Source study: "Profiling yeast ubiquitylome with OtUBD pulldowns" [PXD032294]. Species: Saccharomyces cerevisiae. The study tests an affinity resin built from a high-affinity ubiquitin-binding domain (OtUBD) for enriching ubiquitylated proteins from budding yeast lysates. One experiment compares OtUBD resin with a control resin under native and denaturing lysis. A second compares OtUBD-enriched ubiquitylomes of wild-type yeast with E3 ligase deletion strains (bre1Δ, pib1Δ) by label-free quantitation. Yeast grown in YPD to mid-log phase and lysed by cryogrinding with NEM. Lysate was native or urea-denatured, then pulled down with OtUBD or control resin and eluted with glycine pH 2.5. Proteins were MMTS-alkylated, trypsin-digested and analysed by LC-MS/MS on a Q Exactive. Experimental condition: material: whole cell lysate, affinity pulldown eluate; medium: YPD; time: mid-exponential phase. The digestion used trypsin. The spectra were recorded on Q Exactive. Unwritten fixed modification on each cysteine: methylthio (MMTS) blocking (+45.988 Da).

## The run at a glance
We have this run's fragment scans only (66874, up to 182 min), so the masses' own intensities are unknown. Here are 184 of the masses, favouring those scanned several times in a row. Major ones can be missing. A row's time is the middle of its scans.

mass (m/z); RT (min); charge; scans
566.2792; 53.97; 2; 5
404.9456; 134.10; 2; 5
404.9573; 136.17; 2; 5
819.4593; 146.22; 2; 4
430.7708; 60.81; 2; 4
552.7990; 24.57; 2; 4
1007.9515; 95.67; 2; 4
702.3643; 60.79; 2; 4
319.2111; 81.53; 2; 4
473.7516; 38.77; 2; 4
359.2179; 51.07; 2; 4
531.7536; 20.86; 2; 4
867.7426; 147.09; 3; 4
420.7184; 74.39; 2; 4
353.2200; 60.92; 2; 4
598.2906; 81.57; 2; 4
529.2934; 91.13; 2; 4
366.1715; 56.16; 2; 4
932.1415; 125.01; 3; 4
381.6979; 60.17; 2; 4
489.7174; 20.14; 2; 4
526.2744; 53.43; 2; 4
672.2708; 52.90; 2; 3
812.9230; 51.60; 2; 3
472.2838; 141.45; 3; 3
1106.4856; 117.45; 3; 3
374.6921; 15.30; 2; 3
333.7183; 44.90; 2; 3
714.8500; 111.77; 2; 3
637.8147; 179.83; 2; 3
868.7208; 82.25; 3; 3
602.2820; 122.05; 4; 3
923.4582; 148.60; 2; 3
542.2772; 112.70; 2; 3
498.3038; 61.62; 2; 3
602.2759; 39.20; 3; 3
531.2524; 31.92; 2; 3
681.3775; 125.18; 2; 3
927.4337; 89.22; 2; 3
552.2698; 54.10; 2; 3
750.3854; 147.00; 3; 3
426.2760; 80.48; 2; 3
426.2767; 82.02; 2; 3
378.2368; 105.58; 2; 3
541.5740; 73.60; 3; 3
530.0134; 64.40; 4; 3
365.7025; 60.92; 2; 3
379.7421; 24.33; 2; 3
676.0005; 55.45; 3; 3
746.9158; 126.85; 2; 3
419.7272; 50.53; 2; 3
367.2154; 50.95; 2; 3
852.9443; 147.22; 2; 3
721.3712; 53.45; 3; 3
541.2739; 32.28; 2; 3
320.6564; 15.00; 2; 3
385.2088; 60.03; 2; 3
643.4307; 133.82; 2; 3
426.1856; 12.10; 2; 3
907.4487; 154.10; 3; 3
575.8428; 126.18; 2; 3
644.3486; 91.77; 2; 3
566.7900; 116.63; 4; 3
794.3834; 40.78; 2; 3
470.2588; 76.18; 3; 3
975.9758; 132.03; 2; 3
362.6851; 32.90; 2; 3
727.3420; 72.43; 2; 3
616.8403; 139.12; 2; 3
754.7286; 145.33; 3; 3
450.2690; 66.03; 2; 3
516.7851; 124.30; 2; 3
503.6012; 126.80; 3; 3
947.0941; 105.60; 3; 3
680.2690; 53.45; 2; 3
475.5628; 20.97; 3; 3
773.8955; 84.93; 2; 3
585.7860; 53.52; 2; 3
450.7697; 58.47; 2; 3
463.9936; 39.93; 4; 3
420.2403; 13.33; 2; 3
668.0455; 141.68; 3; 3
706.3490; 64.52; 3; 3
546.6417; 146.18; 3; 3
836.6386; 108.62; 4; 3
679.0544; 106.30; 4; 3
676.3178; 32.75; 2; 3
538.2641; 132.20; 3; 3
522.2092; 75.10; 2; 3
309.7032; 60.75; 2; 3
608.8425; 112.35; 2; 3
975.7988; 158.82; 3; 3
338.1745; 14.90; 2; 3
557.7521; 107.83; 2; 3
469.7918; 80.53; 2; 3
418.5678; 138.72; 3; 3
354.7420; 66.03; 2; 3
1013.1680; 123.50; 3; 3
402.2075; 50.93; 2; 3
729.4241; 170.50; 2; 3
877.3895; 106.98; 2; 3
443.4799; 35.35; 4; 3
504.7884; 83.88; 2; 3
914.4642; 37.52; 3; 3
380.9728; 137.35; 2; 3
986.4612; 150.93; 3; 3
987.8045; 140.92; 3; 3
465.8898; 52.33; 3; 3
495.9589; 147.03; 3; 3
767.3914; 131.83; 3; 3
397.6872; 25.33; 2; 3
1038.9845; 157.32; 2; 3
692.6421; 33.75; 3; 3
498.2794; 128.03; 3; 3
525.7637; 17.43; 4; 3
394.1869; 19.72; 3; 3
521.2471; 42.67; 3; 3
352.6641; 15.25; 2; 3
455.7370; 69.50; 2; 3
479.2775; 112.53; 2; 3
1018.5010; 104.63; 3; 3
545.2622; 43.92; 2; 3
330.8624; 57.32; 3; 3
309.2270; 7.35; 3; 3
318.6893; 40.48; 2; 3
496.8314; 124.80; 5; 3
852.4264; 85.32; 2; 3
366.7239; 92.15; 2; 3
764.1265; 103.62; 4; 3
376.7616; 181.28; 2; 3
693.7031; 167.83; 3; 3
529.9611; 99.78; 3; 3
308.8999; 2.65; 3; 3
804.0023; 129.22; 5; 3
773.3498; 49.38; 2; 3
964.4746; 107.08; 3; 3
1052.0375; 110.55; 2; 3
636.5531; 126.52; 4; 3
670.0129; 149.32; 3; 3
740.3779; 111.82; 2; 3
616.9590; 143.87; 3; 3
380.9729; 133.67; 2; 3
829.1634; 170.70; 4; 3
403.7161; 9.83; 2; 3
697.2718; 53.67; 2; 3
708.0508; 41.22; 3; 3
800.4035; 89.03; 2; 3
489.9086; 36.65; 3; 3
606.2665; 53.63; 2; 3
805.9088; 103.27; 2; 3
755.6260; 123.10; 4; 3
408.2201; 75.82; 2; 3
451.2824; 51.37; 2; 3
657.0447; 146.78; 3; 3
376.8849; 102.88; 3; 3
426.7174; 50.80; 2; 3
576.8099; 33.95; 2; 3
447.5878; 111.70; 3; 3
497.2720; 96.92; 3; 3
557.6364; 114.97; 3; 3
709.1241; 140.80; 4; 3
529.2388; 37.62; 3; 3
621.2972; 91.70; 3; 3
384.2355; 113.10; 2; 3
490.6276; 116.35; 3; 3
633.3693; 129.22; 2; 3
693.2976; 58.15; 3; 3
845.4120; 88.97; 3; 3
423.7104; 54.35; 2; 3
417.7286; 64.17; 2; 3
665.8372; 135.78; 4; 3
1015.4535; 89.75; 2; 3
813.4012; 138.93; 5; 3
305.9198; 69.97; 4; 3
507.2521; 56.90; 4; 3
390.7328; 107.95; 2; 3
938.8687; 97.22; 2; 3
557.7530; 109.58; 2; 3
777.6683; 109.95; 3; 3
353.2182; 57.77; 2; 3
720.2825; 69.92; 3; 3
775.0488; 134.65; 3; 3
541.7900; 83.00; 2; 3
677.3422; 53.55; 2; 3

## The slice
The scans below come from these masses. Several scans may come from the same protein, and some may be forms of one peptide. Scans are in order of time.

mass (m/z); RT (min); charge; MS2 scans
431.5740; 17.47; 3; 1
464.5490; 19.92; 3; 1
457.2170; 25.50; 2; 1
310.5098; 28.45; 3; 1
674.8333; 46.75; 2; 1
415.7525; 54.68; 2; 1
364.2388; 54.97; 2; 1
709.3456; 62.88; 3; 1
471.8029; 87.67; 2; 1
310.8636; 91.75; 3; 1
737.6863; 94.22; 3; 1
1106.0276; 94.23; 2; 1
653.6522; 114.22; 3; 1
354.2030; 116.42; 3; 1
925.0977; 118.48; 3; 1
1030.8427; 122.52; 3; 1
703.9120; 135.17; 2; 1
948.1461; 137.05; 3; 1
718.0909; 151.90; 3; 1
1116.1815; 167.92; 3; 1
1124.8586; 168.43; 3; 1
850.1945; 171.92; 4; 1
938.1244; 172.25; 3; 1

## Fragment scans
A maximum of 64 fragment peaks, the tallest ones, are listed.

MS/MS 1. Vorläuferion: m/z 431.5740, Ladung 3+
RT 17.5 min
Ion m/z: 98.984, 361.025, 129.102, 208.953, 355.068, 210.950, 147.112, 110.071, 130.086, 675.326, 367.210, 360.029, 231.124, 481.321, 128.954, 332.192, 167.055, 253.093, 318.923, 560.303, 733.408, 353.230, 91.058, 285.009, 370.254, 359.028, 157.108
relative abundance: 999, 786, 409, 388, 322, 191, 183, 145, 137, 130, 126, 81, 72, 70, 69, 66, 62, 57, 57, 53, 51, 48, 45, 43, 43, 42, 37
Peptide call: RPVKHDIDGQK (confidence 99%)
Peak labels: 110.07 Imm-H | 129.10 y1-H2O | 130.09 y1-NH3 | 147.11 y1 | 332.19 y3 | 353.23 b3 | 367.21 b6^2 | 481.32 b4 | 560.30 y5 | 675.33 y6 | 733.41 b6

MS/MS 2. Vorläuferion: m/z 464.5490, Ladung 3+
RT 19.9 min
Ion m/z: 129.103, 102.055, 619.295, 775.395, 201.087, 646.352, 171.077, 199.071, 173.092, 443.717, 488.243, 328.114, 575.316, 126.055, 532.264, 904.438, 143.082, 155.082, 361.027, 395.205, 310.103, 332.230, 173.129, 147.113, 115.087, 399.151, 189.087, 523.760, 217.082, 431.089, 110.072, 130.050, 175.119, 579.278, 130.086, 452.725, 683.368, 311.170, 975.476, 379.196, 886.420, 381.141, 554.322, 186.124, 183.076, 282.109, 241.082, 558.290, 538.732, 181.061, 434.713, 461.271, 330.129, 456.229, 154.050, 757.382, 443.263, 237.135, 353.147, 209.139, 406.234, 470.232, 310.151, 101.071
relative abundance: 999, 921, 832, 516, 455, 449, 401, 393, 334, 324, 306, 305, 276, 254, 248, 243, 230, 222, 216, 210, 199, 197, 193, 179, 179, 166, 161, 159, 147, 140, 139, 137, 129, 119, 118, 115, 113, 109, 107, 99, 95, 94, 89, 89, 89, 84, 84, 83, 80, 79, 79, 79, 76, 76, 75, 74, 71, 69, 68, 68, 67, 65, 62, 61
Peptide call: ESEAAEEANEGKK (confidence 99%)
Peak labels: 102.06 a1 | 115.09 int(AA-CO) | 129.10 y1-H2O | 130.09 y1-NH3 | 143.08 int(AA) | 147.11 y1 | 173.09 int(EA-CO) | 183.08 int(EA-H2O) | 186.12 int(GK) | 189.09 a2 | 199.07 b2-H2O | 201.09 int(EA) | 217.08 b2 | 328.11 b3-H2O | 330.13 int(AEE) | 332.23 y3 | 379.20 y7-H2O^2 | 399.15 b4-H2O | 443.26 y4-H2O | 443.72 y8-H2O^2 | 452.73 y8^2 | 461.27 y4 | 488.24 y9^2 | 523.76 y10^2 | 558.29 y5-NH3 | 575.32 y5 | 579.28 y11-H2O^2 | 646.35 y6 | 757.38 y7-H2O | 775.40 y7 | 886.42 y8-H2O | 904.44 y8 | 975.48 y9

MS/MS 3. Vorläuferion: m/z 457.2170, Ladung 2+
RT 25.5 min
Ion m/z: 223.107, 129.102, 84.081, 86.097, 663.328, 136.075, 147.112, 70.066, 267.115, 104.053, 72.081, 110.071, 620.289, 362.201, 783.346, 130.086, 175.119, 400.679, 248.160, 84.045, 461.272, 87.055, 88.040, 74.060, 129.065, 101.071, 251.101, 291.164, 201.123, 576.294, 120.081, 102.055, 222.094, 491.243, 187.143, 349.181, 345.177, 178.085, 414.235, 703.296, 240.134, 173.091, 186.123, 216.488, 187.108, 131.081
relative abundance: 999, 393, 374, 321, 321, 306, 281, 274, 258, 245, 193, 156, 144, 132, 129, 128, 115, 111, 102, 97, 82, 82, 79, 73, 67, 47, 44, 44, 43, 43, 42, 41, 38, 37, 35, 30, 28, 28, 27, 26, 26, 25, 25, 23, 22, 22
Peptide call: SYSDVNTK (confidence 99%)
Peak labels: 72.08 Imm-V | 74.06 Imm-T | 84.08 Imm-K-NH3 | 87.06 Imm-N | 88.04 Imm-D | 129.10 y1-H2O | 130.09 y1-NH3 | 136.08 Imm-Y | 147.11 y1 | 223.11 a2 | 248.16 y2 | 251.10 b2 | 345.18 y3-NH3 | 362.20 y3 | 461.27 y4 | 576.29 y5 | 663.33 y6

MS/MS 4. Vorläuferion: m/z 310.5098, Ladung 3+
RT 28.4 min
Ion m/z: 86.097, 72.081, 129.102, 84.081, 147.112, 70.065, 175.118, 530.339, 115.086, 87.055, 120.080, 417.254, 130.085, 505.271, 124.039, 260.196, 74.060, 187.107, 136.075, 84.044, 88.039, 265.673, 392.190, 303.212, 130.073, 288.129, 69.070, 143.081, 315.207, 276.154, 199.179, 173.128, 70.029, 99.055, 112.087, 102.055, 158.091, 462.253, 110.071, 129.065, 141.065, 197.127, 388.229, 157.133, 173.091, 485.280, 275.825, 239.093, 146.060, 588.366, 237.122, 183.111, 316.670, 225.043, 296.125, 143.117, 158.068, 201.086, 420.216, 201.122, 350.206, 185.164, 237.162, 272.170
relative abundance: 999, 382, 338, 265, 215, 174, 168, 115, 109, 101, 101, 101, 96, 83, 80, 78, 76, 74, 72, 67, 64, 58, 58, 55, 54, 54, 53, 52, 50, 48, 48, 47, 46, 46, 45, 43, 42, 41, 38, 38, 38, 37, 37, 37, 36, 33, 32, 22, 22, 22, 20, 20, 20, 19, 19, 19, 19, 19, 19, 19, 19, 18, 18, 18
Peptide call: NADVLNKR (confidence 99%)
Peak labels: 72.08 Imm-V | 84.08 Imm-K-NH3 | 86.10 Imm-L/I | 87.06 a1 | 88.04 Imm-D | 112.09 Imm-R-NH3 | 158.09 a2 | 175.12 y1 | 265.67 y4^2 | 303.21 y2 | 315.21 y5^2 | 417.25 y3 | 530.34 y4

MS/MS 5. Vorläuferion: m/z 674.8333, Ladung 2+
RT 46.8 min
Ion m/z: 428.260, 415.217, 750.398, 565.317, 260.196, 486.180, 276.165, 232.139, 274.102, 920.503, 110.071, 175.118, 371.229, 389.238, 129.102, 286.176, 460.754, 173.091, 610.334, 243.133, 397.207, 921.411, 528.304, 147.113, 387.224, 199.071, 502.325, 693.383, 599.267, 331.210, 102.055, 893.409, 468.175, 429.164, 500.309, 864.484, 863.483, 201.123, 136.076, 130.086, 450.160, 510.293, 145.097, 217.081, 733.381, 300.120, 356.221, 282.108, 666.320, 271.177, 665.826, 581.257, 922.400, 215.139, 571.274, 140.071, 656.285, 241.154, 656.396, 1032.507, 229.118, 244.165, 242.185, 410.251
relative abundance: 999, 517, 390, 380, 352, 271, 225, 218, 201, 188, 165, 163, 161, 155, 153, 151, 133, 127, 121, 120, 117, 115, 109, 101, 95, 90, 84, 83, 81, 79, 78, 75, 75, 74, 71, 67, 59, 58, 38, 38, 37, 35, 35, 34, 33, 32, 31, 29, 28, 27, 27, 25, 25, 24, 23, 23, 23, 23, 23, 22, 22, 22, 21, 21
Peptide call: [Gln->pyro-Glu]-QTSEGLGQHPVGR (confidence 99%)
Peak labels: 102.06 Imm-E | 110.07 Imm-H | 175.12 y1 | 199.07 int(SE-H2O) | 217.08 int(SE) | 232.14 y2 | 274.10 int(SEG) | 282.11 b3-H2O | 300.12 b3 | 331.21 y3 | 410.25 y4-H2O | 428.26 y4 | 429.16 b4 | 460.75 y9^2 | 468.18 b5-H2O | 486.18 b5 | 565.32 y5 | 571.27 a6 | 581.26 b6-H2O | 599.27 b6 | 656.29 b7 | 665.83 prec-H2O^2 | 666.32 prec-NH3^2 | 693.38 y6 | 733.38 y7-NH3 | 750.40 y7 | 863.48 y8 | 893.41 a9 | 920.50 y9 | 921.41 b9 | 1032.51 y10-NH3

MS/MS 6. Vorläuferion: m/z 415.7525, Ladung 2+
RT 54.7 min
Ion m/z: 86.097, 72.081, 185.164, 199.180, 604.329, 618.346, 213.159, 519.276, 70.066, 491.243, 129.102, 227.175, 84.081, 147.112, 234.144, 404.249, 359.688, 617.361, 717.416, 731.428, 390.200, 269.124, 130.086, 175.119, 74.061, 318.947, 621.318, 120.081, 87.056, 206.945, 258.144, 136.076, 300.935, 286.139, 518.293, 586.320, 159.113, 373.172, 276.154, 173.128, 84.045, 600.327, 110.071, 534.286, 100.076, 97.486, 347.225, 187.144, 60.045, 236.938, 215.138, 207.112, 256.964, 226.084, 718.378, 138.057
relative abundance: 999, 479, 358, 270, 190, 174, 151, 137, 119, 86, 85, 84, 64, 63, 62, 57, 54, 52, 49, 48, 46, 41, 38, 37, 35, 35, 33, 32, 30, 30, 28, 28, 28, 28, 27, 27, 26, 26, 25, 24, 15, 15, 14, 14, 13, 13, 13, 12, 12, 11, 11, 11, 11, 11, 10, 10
Peptide call: LLLTNEK (confidence 99%)
Peak labels: 74.06 Imm-T | 84.05 Imm-E-H2O | 84.08 Imm-K-NH3 | 86.10 Imm-L/I | 87.06 Imm-N | 129.10 y1-H2O | 130.09 y1-NH3 | 147.11 y1 | 187.14 int(LT-CO) | 199.18 a2 | 215.14 int(LT) | 227.18 b2 | 258.14 y2-H2O | 276.15 y2 | 373.17 y3-NH3 | 390.20 y3 | 491.24 y4 | 586.32 y5-H2O | 604.33 y5 | 717.42 y6

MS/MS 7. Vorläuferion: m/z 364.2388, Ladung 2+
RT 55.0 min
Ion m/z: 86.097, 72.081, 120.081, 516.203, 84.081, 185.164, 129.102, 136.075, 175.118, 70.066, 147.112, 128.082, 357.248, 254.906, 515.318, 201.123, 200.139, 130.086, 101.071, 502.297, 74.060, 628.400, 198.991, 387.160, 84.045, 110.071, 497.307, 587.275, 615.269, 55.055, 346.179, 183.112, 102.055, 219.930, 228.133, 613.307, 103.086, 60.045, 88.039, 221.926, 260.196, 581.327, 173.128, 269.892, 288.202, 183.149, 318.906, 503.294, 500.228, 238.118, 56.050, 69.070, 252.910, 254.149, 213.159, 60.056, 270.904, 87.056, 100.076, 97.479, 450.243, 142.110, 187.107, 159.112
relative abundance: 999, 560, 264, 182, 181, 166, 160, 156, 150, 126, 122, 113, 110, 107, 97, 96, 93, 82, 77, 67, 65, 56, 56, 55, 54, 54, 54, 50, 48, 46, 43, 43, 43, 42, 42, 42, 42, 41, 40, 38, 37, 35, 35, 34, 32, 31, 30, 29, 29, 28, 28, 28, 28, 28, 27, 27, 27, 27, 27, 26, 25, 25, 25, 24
Peptide call: VLGTPIK (confidence 98%)
Peak labels: 70.07 Imm-P | 72.08 Imm-V | 74.06 Imm-T | 84.08 Imm-K-NH3 | 86.10 Imm-L/I | 129.10 y1-H2O | 130.09 y1-NH3 | 147.11 y1 | 185.16 a2 | 213.16 b2 | 260.20 y2 | 357.25 y3 | 497.31 y5-H2O | 515.32 y5 | 628.40 y6

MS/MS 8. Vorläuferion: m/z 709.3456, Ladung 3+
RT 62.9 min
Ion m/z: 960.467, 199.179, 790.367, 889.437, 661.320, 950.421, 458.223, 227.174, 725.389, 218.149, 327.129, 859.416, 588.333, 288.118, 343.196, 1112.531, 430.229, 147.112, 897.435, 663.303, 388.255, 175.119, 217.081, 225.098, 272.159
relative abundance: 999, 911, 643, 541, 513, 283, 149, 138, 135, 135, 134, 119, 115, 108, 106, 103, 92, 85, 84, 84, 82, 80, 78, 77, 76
Peptide call: LISEAESHFSQGN[Deamidated]HAEAVAK (confidence 85%)
Peak labels: 147.11 y1 | 199.18 a2 | 218.15 y2 | 227.17 b2 | 288.12 int(SEA) | 388.26 y4 | 588.33 y6 | 725.39 y7 | 897.44 y9 | 950.42 y18^2 | 1112.53 y11

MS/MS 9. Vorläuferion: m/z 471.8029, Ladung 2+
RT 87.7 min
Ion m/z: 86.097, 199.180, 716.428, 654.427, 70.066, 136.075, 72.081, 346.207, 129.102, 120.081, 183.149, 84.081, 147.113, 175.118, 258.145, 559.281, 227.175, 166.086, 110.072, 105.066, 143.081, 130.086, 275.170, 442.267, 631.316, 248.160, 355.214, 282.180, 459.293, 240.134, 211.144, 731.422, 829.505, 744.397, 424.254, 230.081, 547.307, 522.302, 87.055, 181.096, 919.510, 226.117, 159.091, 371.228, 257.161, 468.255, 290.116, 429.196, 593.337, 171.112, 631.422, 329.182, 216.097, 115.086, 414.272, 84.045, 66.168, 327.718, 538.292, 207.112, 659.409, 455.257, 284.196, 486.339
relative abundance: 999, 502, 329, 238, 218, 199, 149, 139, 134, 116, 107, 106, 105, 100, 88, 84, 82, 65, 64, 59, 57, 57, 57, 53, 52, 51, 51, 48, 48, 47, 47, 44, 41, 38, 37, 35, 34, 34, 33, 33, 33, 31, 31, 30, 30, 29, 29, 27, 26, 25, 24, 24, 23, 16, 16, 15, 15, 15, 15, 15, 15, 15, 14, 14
Peptide call: LIGSILAQK (confidence 99%)
Peak labels: 84.05 Imm-Q-NH3 | 84.08 Imm-K-NH3 | 86.10 Imm-L/I | 129.10 y1-H2O | 130.09 y1-NH3 | 147.11 y1 | 171.11 int(IG) | 199.18 a2 | 227.18 b2 | 257.16 y2-H2O | 258.15 y2-NH3 | 275.17 y2 | 284.20 b3 | 329.18 y3-NH3 | 346.21 y3 | 371.23 b4 | 442.27 y4-NH3 | 459.29 y4 | 659.41 y6 | 716.43 y7 | 829.51 y8

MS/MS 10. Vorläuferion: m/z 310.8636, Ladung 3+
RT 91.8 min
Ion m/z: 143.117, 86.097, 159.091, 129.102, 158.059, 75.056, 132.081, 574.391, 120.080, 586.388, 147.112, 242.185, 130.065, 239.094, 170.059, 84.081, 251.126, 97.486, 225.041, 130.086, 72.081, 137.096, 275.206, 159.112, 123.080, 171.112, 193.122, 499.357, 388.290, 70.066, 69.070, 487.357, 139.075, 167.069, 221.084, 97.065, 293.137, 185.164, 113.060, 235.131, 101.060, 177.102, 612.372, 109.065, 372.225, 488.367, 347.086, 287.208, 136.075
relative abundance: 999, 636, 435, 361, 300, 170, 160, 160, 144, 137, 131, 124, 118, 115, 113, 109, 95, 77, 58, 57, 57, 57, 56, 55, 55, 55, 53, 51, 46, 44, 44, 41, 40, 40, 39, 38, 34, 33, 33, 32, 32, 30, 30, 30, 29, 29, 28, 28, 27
Peptide call: GIWSVLKK (confidence 99%)
Peak labels: 72.08 Imm-V | 84.08 Imm-K-NH3 | 86.10 Imm-L/I | 129.10 y1-H2O | 130.09 y1-NH3 | 143.12 a2 | 147.11 y1 | 159.09 Imm-W | 171.11 b2 | 242.19 int(LK) | 275.21 y2 | 372.23 y6-NH3^2 | 388.29 y3 | 487.36 y4 | 574.39 y5

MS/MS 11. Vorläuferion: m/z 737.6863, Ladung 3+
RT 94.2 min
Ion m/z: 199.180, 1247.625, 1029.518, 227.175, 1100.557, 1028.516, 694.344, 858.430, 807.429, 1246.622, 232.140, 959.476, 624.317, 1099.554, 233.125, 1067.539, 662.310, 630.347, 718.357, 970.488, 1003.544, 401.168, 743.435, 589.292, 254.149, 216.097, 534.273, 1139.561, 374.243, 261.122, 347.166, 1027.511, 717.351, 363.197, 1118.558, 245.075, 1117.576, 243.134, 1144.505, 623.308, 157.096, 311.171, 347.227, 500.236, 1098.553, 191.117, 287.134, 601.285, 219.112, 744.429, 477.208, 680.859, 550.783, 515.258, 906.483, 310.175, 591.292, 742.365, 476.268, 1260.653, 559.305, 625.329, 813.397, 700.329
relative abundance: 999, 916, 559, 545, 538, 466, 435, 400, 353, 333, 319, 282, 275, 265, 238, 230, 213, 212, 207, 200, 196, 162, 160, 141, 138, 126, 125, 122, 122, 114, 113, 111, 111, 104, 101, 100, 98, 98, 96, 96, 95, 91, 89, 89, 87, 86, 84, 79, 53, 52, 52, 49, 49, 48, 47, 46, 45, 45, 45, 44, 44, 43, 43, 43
Peptide call: LIENTGNASEDPYIAM[Oxidation]ESLK (confidence 99%)
Peak labels: 199.18 a2 | 227.18 b2 | 347.23 y3 | 476.27 y4 | 534.27 y9^2 | 559.31 y5-CH4SO | 623.31 y5 | 630.35 y6-CH4SO | 694.34 y6 | 742.37 b7 | 807.43 y7 | 813.40 b8 | 906.48 y8-CH4SO | 970.49 y8 | 1003.54 y9-CH4SO | 1067.54 y9 | 1144.51 b11

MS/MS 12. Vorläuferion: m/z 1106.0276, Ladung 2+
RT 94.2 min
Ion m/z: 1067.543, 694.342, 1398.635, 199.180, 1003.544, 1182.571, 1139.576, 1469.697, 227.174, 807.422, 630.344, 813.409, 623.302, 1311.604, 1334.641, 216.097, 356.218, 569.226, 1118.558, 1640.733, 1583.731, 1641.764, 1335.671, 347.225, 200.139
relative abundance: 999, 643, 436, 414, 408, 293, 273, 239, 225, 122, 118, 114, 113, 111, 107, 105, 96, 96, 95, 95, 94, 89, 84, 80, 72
Same neutral mass as scan 11, at another charge and at about the same time. Recurring here: scan 11's b2, b8, y3, y5, y6, y7 and y9.
Peptide call: LIENTGNASEDPYIAM[Oxidation]ESLK (confidence 99%)
Peak labels: 199.18 a2 | 216.10 int(NT) | 227.17 b2 | 347.23 y3 | 356.22 b3 | 623.30 y5 | 630.34 y6-CH4SO | 694.34 y6 | 807.42 y7 | 813.41 b8 | 1003.54 y9-CH4SO | 1067.54 y9 | 1182.57 y10 | 1311.60 y11 | 1334.64 y12-CH4SO | 1398.64 y12 | 1469.70 y13 | 1583.73 y14 | 1640.73 y15

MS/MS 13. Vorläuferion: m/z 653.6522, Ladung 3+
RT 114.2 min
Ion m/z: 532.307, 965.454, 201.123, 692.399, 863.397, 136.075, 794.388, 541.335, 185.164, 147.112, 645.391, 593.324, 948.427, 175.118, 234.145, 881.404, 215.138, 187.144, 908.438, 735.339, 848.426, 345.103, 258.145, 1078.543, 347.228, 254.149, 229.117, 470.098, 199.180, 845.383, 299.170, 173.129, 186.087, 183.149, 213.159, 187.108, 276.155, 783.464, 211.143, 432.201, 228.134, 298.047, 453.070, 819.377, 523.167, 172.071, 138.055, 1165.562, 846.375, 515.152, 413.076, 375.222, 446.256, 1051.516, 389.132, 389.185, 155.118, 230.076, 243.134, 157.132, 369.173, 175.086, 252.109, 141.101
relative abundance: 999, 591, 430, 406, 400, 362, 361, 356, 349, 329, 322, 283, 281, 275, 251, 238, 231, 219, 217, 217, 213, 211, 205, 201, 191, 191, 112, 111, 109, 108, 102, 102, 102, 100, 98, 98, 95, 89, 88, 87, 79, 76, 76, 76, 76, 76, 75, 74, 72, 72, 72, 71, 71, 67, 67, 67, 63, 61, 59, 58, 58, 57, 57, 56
Peptide call: LVNHDNTSLGNCIGQLSK (confidence 99%)
Peak labels: 147.11 y1 | 172.07 int(GN) | 173.13 int(SL-CO) | 185.16 a2 | 186.09 int(GQ) | 201.12 int(SL) | 213.16 b2 | 230.08 int(DN) | 234.15 y2 | 252.11 int(NH) | 258.15 y5-NH3^2 | 299.17 int(IGQ) | 347.23 y3 | 389.19 b7-NH3^2 | 432.20 b8-H2O^2 | 446.26 b4-H2O | 532.31 y5 | 645.39 y6 | 794.39 b7 | 863.40 b16^2 | 881.40 b8 | 908.44 y8 | 948.43 y9-NH3 | 965.45 y9 | 1051.52 b10 | 1078.54 y10 | 1165.56 b11

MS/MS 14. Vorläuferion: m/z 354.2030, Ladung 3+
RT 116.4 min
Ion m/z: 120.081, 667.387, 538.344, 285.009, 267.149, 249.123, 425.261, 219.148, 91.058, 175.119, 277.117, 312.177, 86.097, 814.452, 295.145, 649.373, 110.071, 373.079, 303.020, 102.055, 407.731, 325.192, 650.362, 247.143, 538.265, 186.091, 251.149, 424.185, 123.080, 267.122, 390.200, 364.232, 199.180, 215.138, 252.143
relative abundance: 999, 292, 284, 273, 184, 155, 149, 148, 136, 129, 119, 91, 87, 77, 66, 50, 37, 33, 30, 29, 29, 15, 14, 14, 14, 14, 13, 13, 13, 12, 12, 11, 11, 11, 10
Peptide call: VFFELLHR (confidence 99%)
Peak labels: 86.10 Imm-L/I | 102.06 Imm-E | 110.07 Imm-H | 120.08 Imm-F | 175.12 y1 | 219.15 a2 | 247.14 b2 | 249.12 int(FE-CO) | 251.15 int(LH) | 267.15 int(FF-CO) | 277.12 int(FE) | 295.15 int(FF) | 312.18 y2 | 325.19 y5-H2O^2 | 364.23 int(LLH) | 390.20 int(FEL) | 407.73 y6^2 | 424.19 int(FFE) | 425.26 y3 | 538.34 y4 | 649.37 y5-H2O | 650.36 y5-NH3 | 667.39 y5 | 814.45 y6

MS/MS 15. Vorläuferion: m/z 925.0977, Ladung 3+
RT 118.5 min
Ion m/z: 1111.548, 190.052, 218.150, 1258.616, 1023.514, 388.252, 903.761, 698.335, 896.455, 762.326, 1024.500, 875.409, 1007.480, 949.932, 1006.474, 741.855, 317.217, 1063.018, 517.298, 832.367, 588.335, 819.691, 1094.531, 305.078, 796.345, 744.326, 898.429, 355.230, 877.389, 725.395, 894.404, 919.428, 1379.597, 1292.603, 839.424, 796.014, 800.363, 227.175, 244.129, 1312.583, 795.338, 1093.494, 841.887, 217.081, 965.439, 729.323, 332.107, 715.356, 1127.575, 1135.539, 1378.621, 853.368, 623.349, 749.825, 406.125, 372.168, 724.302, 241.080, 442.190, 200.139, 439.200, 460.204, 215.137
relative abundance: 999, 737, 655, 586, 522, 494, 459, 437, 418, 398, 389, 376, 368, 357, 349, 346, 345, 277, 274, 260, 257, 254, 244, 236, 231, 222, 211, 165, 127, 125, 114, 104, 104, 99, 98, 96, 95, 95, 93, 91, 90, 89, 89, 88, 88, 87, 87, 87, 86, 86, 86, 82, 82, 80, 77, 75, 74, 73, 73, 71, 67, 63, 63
Relative to scan 8, this peptide measures about 647.26 Da heavier. Recurring here: scan 8's y2, y4, y6 and y7.
Peptide call: [Acetyl]-M[Oxidation]DTDKLISEAESHFSQGNHAEAVAK (confidence 99%)
Peak labels: 190.05 b1 | 200.14 y2-H2O | 217.08 int(DT) | 218.15 y2 | 227.18 int(LI) | 241.08 b2-CH4SO | 244.13 int(DK) | 305.08 b2 | 317.22 y3 | 332.11 int(DTD) | 372.17 int(SHF) | 388.25 y4 | 406.13 b3 | 460.20 int(DTDK) | 517.30 y5 | 588.34 y6 | 698.34 y13^2 | 725.40 y7 | 741.86 y14^2 | 744.33 b6-H2O | 749.83 b13-NH3^2 | 762.33 b6 | 839.42 y8 | 841.89 y16^2 | 875.41 b7 | 896.46 y9 | 903.76 prec-CH4SO^3 | 919.43 prec-NH3^3 | 949.93 y18^2 | 1006.47 y19^2 | 1007.48 y10-NH3 | 1024.50 y10 | 1063.02 y20^2 | 1093.49 b19^2 | 1094.53 y11-NH3 | 1111.55 y11 | 1258.62 y12 | 1292.60 y24^2 | 1378.62 b12

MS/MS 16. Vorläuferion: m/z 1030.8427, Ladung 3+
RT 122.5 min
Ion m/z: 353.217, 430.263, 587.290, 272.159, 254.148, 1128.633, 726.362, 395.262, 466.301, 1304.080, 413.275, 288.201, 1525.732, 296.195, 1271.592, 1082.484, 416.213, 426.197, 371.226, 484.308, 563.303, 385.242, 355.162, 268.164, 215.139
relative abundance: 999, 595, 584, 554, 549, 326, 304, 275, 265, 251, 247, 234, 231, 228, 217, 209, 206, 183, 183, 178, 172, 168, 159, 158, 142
Peptide call: no peptide assigned

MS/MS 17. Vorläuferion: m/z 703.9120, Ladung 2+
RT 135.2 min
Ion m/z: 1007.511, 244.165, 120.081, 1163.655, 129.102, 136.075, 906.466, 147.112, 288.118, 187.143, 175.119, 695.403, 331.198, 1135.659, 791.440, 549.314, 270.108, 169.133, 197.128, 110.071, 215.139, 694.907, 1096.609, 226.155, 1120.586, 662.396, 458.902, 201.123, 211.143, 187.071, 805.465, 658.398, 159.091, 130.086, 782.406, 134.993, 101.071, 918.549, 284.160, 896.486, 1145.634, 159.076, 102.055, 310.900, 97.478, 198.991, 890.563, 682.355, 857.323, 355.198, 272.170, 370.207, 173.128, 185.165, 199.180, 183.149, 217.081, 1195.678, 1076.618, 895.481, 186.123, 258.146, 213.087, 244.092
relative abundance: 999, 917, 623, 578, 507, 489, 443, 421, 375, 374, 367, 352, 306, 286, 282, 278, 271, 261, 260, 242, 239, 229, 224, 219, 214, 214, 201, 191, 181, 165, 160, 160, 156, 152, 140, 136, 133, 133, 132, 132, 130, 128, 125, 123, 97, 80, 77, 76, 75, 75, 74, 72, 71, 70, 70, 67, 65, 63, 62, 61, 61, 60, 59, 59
Peptide call: RLFLQFLTGSPK (confidence 99%)
Peak labels: 101.07 Imm-Q | 120.08 Imm-F | 129.10 y1-H2O | 130.09 y1-NH3 | 147.11 y1 | 226.16 y2-H2O | 244.17 y2 | 331.20 y3 | 370.21 y4-H2O | 658.40 b5 | 694.91 prec-H2O^2 | 695.40 prec-NH3^2 | 805.47 b6 | 890.56 a7 | 918.55 b7 | 1076.62 b9 | 1120.59 y10-NH3 | 1135.66 a10 | 1145.63 b10-H2O | 1163.66 b10

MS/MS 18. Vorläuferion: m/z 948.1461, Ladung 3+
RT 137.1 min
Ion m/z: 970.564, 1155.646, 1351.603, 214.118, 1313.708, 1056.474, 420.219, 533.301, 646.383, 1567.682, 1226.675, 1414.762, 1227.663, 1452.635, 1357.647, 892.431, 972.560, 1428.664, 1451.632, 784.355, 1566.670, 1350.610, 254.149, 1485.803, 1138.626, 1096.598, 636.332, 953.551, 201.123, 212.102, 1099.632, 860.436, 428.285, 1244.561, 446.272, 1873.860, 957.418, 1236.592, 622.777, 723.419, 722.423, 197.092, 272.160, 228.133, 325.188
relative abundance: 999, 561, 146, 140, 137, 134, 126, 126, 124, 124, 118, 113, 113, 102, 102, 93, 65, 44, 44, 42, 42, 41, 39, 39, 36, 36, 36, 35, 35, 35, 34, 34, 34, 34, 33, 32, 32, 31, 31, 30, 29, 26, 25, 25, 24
Peptide call: unknown

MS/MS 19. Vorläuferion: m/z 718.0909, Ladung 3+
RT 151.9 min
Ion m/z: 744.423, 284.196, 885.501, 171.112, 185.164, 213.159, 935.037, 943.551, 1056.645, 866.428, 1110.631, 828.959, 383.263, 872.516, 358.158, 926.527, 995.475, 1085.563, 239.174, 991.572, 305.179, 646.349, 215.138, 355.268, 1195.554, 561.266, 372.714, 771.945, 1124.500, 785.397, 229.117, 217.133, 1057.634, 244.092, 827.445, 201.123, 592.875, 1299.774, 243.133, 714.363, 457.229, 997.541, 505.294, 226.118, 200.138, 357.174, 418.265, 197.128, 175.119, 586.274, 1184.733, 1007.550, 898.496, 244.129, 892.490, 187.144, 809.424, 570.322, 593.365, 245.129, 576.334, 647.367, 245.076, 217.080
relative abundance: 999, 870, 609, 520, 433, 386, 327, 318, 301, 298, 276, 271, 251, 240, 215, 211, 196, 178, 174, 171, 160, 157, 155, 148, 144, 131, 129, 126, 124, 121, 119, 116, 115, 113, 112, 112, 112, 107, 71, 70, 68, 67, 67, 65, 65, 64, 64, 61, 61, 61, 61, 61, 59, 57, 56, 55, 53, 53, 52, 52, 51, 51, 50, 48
Peptide call: GIIVLDEIDKLAKPAASIGTK (confidence 99%)
Peak labels: 171.11 b2 | 185.16 int(IV-CO) | 200.14 int(AK) | 201.12 y4-NH3^2 | 213.16 int(IV) | 215.14 int(EI-CO) | 217.08 int(DE-CO) | 229.12 int(LD) | 243.13 int(EI) | 244.13 int(DK) | 245.08 int(DE) | 284.20 b3 | 305.18 y3 | 355.27 a4 | 358.16 int(LDE) | 372.71 y8^2 | 383.26 b4 | 418.27 y4 | 457.23 int(VLDE) | 505.29 y5 | 576.33 y6 | 592.88 y12^2 | 593.37 b6-H2O | 647.37 y7 | 744.42 y8 | 828.96 y16^2 | 872.52 y9 | 885.50 y17^2 | 926.53 y10-NH3 | 935.04 y18^2 | 943.55 y10 | 991.57 y19^2 | 1056.65 y11 | 1184.73 y12 | 1299.77 y13

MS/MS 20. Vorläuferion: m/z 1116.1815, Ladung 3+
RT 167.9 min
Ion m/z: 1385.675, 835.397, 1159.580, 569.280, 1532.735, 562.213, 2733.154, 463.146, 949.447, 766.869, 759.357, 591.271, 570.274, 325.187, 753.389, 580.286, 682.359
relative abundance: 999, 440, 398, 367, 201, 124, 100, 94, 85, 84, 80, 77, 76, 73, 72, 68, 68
Peptide call: SEMDVDTTDDYITTLLFPEPLNPFSNNEK at M+1 (confidence 90%)
Peak labels: 325.19 int(PLN) | 463.15 b4 | 562.21 b5 | 580.29 y10^2 | 591.27 y5 | 766.87 y13^2 | 835.40 y7 | 949.45 y8 | 1159.58 y10 | 1385.68 y12 | 1532.74 y13

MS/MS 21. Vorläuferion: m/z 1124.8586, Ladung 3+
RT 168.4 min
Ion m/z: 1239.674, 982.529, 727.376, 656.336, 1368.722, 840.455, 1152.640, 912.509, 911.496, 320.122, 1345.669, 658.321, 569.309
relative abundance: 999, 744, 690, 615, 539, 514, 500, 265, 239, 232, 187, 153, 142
Peptide call: GFDVGTVMSM[Oxidation]LSGSGGGSQSM[Oxidation]GASGLAALASQFFK (confidence 45%); alternatively GFDVGTVM[Oxidation]SMLSGSGGGSQSM[Oxidation]GASGLAALASQFFK (confidence 30%); alternatively GFDVGTVM[Oxidation]SM[Oxidation]LSGSGGGSQSMGASGLAALASQFFK (confidence 15%)
Peak labels for the first candidate: 320.12 b3 | 569.31 y4 | 656.34 y5 | 658.32 b7-H2O | 727.38 y6 | 840.46 y7 | 911.50 y8 | 982.53 y9 | 1152.64 y11 | 1239.67 y12

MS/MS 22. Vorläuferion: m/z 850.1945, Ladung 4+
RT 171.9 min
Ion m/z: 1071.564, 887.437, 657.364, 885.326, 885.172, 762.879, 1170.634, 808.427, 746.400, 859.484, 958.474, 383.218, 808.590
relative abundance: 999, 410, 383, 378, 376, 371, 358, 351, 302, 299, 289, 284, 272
Peptide call: VMIAEIPTLAIDSVEVETNTTVLADEFIAHR (confidence 60%)
Peak labels: 383.22 y3 | 657.36 b6 | 887.44 y7 | 958.47 y8 | 1071.56 y9 | 1170.63 y10

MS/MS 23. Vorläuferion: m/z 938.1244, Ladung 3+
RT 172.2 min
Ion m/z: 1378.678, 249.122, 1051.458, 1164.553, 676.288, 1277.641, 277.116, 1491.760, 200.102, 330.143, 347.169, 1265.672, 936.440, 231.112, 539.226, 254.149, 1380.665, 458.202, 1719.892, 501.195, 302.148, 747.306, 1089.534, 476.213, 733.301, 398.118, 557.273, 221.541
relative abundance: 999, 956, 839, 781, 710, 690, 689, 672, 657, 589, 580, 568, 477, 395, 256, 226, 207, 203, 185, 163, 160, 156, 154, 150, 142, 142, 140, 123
Peptide call: EFAQVDTGSSADILTLLDFLHSCGVK (confidence 90%)
Peak labels: 200.10 int(AQ) | 249.12 a2 | 277.12 b2 | 330.14 b3-H2O | 347.17 int(FAQ) | 458.20 b4-H2O | 476.21 b4 | 539.23 y5 | 557.27 b5-H2O | 676.29 y6 | 936.44 y8 | 1051.46 y9 | 1164.55 y10 | 1277.64 y11 | 1378.68 y12 | 1491.76 y13 | 1719.89 y15

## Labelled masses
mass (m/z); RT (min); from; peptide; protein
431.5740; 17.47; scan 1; RPVKHDIDGQK; MCX1
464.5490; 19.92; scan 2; ESEAAEEANEGKK; UFD4
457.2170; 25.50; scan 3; SYSDVNTK; OSM1
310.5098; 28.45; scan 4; NADVLNKR; SAM50
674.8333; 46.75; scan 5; [Gln->pyro-Glu]-QTSEGLGQHPVGR; UFD4
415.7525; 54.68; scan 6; LLLTNEK; RTT10
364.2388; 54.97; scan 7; VLGTPIK; CPA2 (or a close relative)
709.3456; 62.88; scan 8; LISEAESHFSQGN[Deamidated]HAEAVAK; RNQ1
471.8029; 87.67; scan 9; LIGSILAQK; UFD4
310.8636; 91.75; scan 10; GIWSVLKK; UFD4
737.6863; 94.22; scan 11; LIENTGNASEDPYIAM[Oxidation]ESLK; UFD4
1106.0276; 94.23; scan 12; LIENTGNASEDPYIAM[Oxidation]ESLK; UFD4
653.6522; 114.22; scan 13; LVNHDNTSLGNCIGQLSK; SAM50
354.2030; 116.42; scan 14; VFFELLHR; UFD4
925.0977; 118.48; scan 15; [Acetyl]-M[Oxidation]DTDKLISEAESHFSQGNHAEAVAK; RNQ1
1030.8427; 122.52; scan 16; unknown; -
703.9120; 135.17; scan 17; RLFLQFLTGSPK; UFD4
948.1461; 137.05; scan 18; unknown; -
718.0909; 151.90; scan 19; GIIVLDEIDKLAKPAASIGTK; MCX1
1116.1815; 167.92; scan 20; SEMDVDTTDDYITTLLFPEPLNPFSNNEK at M+1; UFD4
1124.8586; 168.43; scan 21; GFDVGTVMSM[Oxidation]LSGSGGGSQSM[Oxidation]GASGLAALASQFFK (site uncertain); RNQ1
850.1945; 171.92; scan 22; VMIAEIPTLAIDSVEVETNTTVLADEFIAHR (uncertain); RPB3, if the peptide is right
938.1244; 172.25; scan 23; EFAQVDTGSSADILTLLDFLHSCGVK; UFD4

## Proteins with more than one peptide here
- Scans 1 and 19: 2 peptides of ATP-dependent clpX-like chaperone, mitochondrial (MCX1, P38323). These scans cover residues 200-220 and 246-256 of its 520 residues.
- Scans 2, 5, 9, 10, 11, 12, 14, 17, 20 and 23: 9 peptides of Ubiquitin fusion degradation protein 4 (UFD4, P33202). These scans cover residues 134-146, 175-194, 557-565, 739-746, 964-976, 985-1010, 1171-1199, 1228-1235 and 1403-1414 of its 1483 residues.
- Scans 4 and 13: 2 peptides of Sorting assembly machinery 50 kDa subunit (SAM50, P53969). These scans cover residues 67-74 and 419-436 of its 484 residues.
- Scans 8, 15 and 21: 3 peptides of [PIN+] prion protein RNQ1 (RNQ1, P25367). These scans cover residues 1-25 and 113-147 of its 405 residues.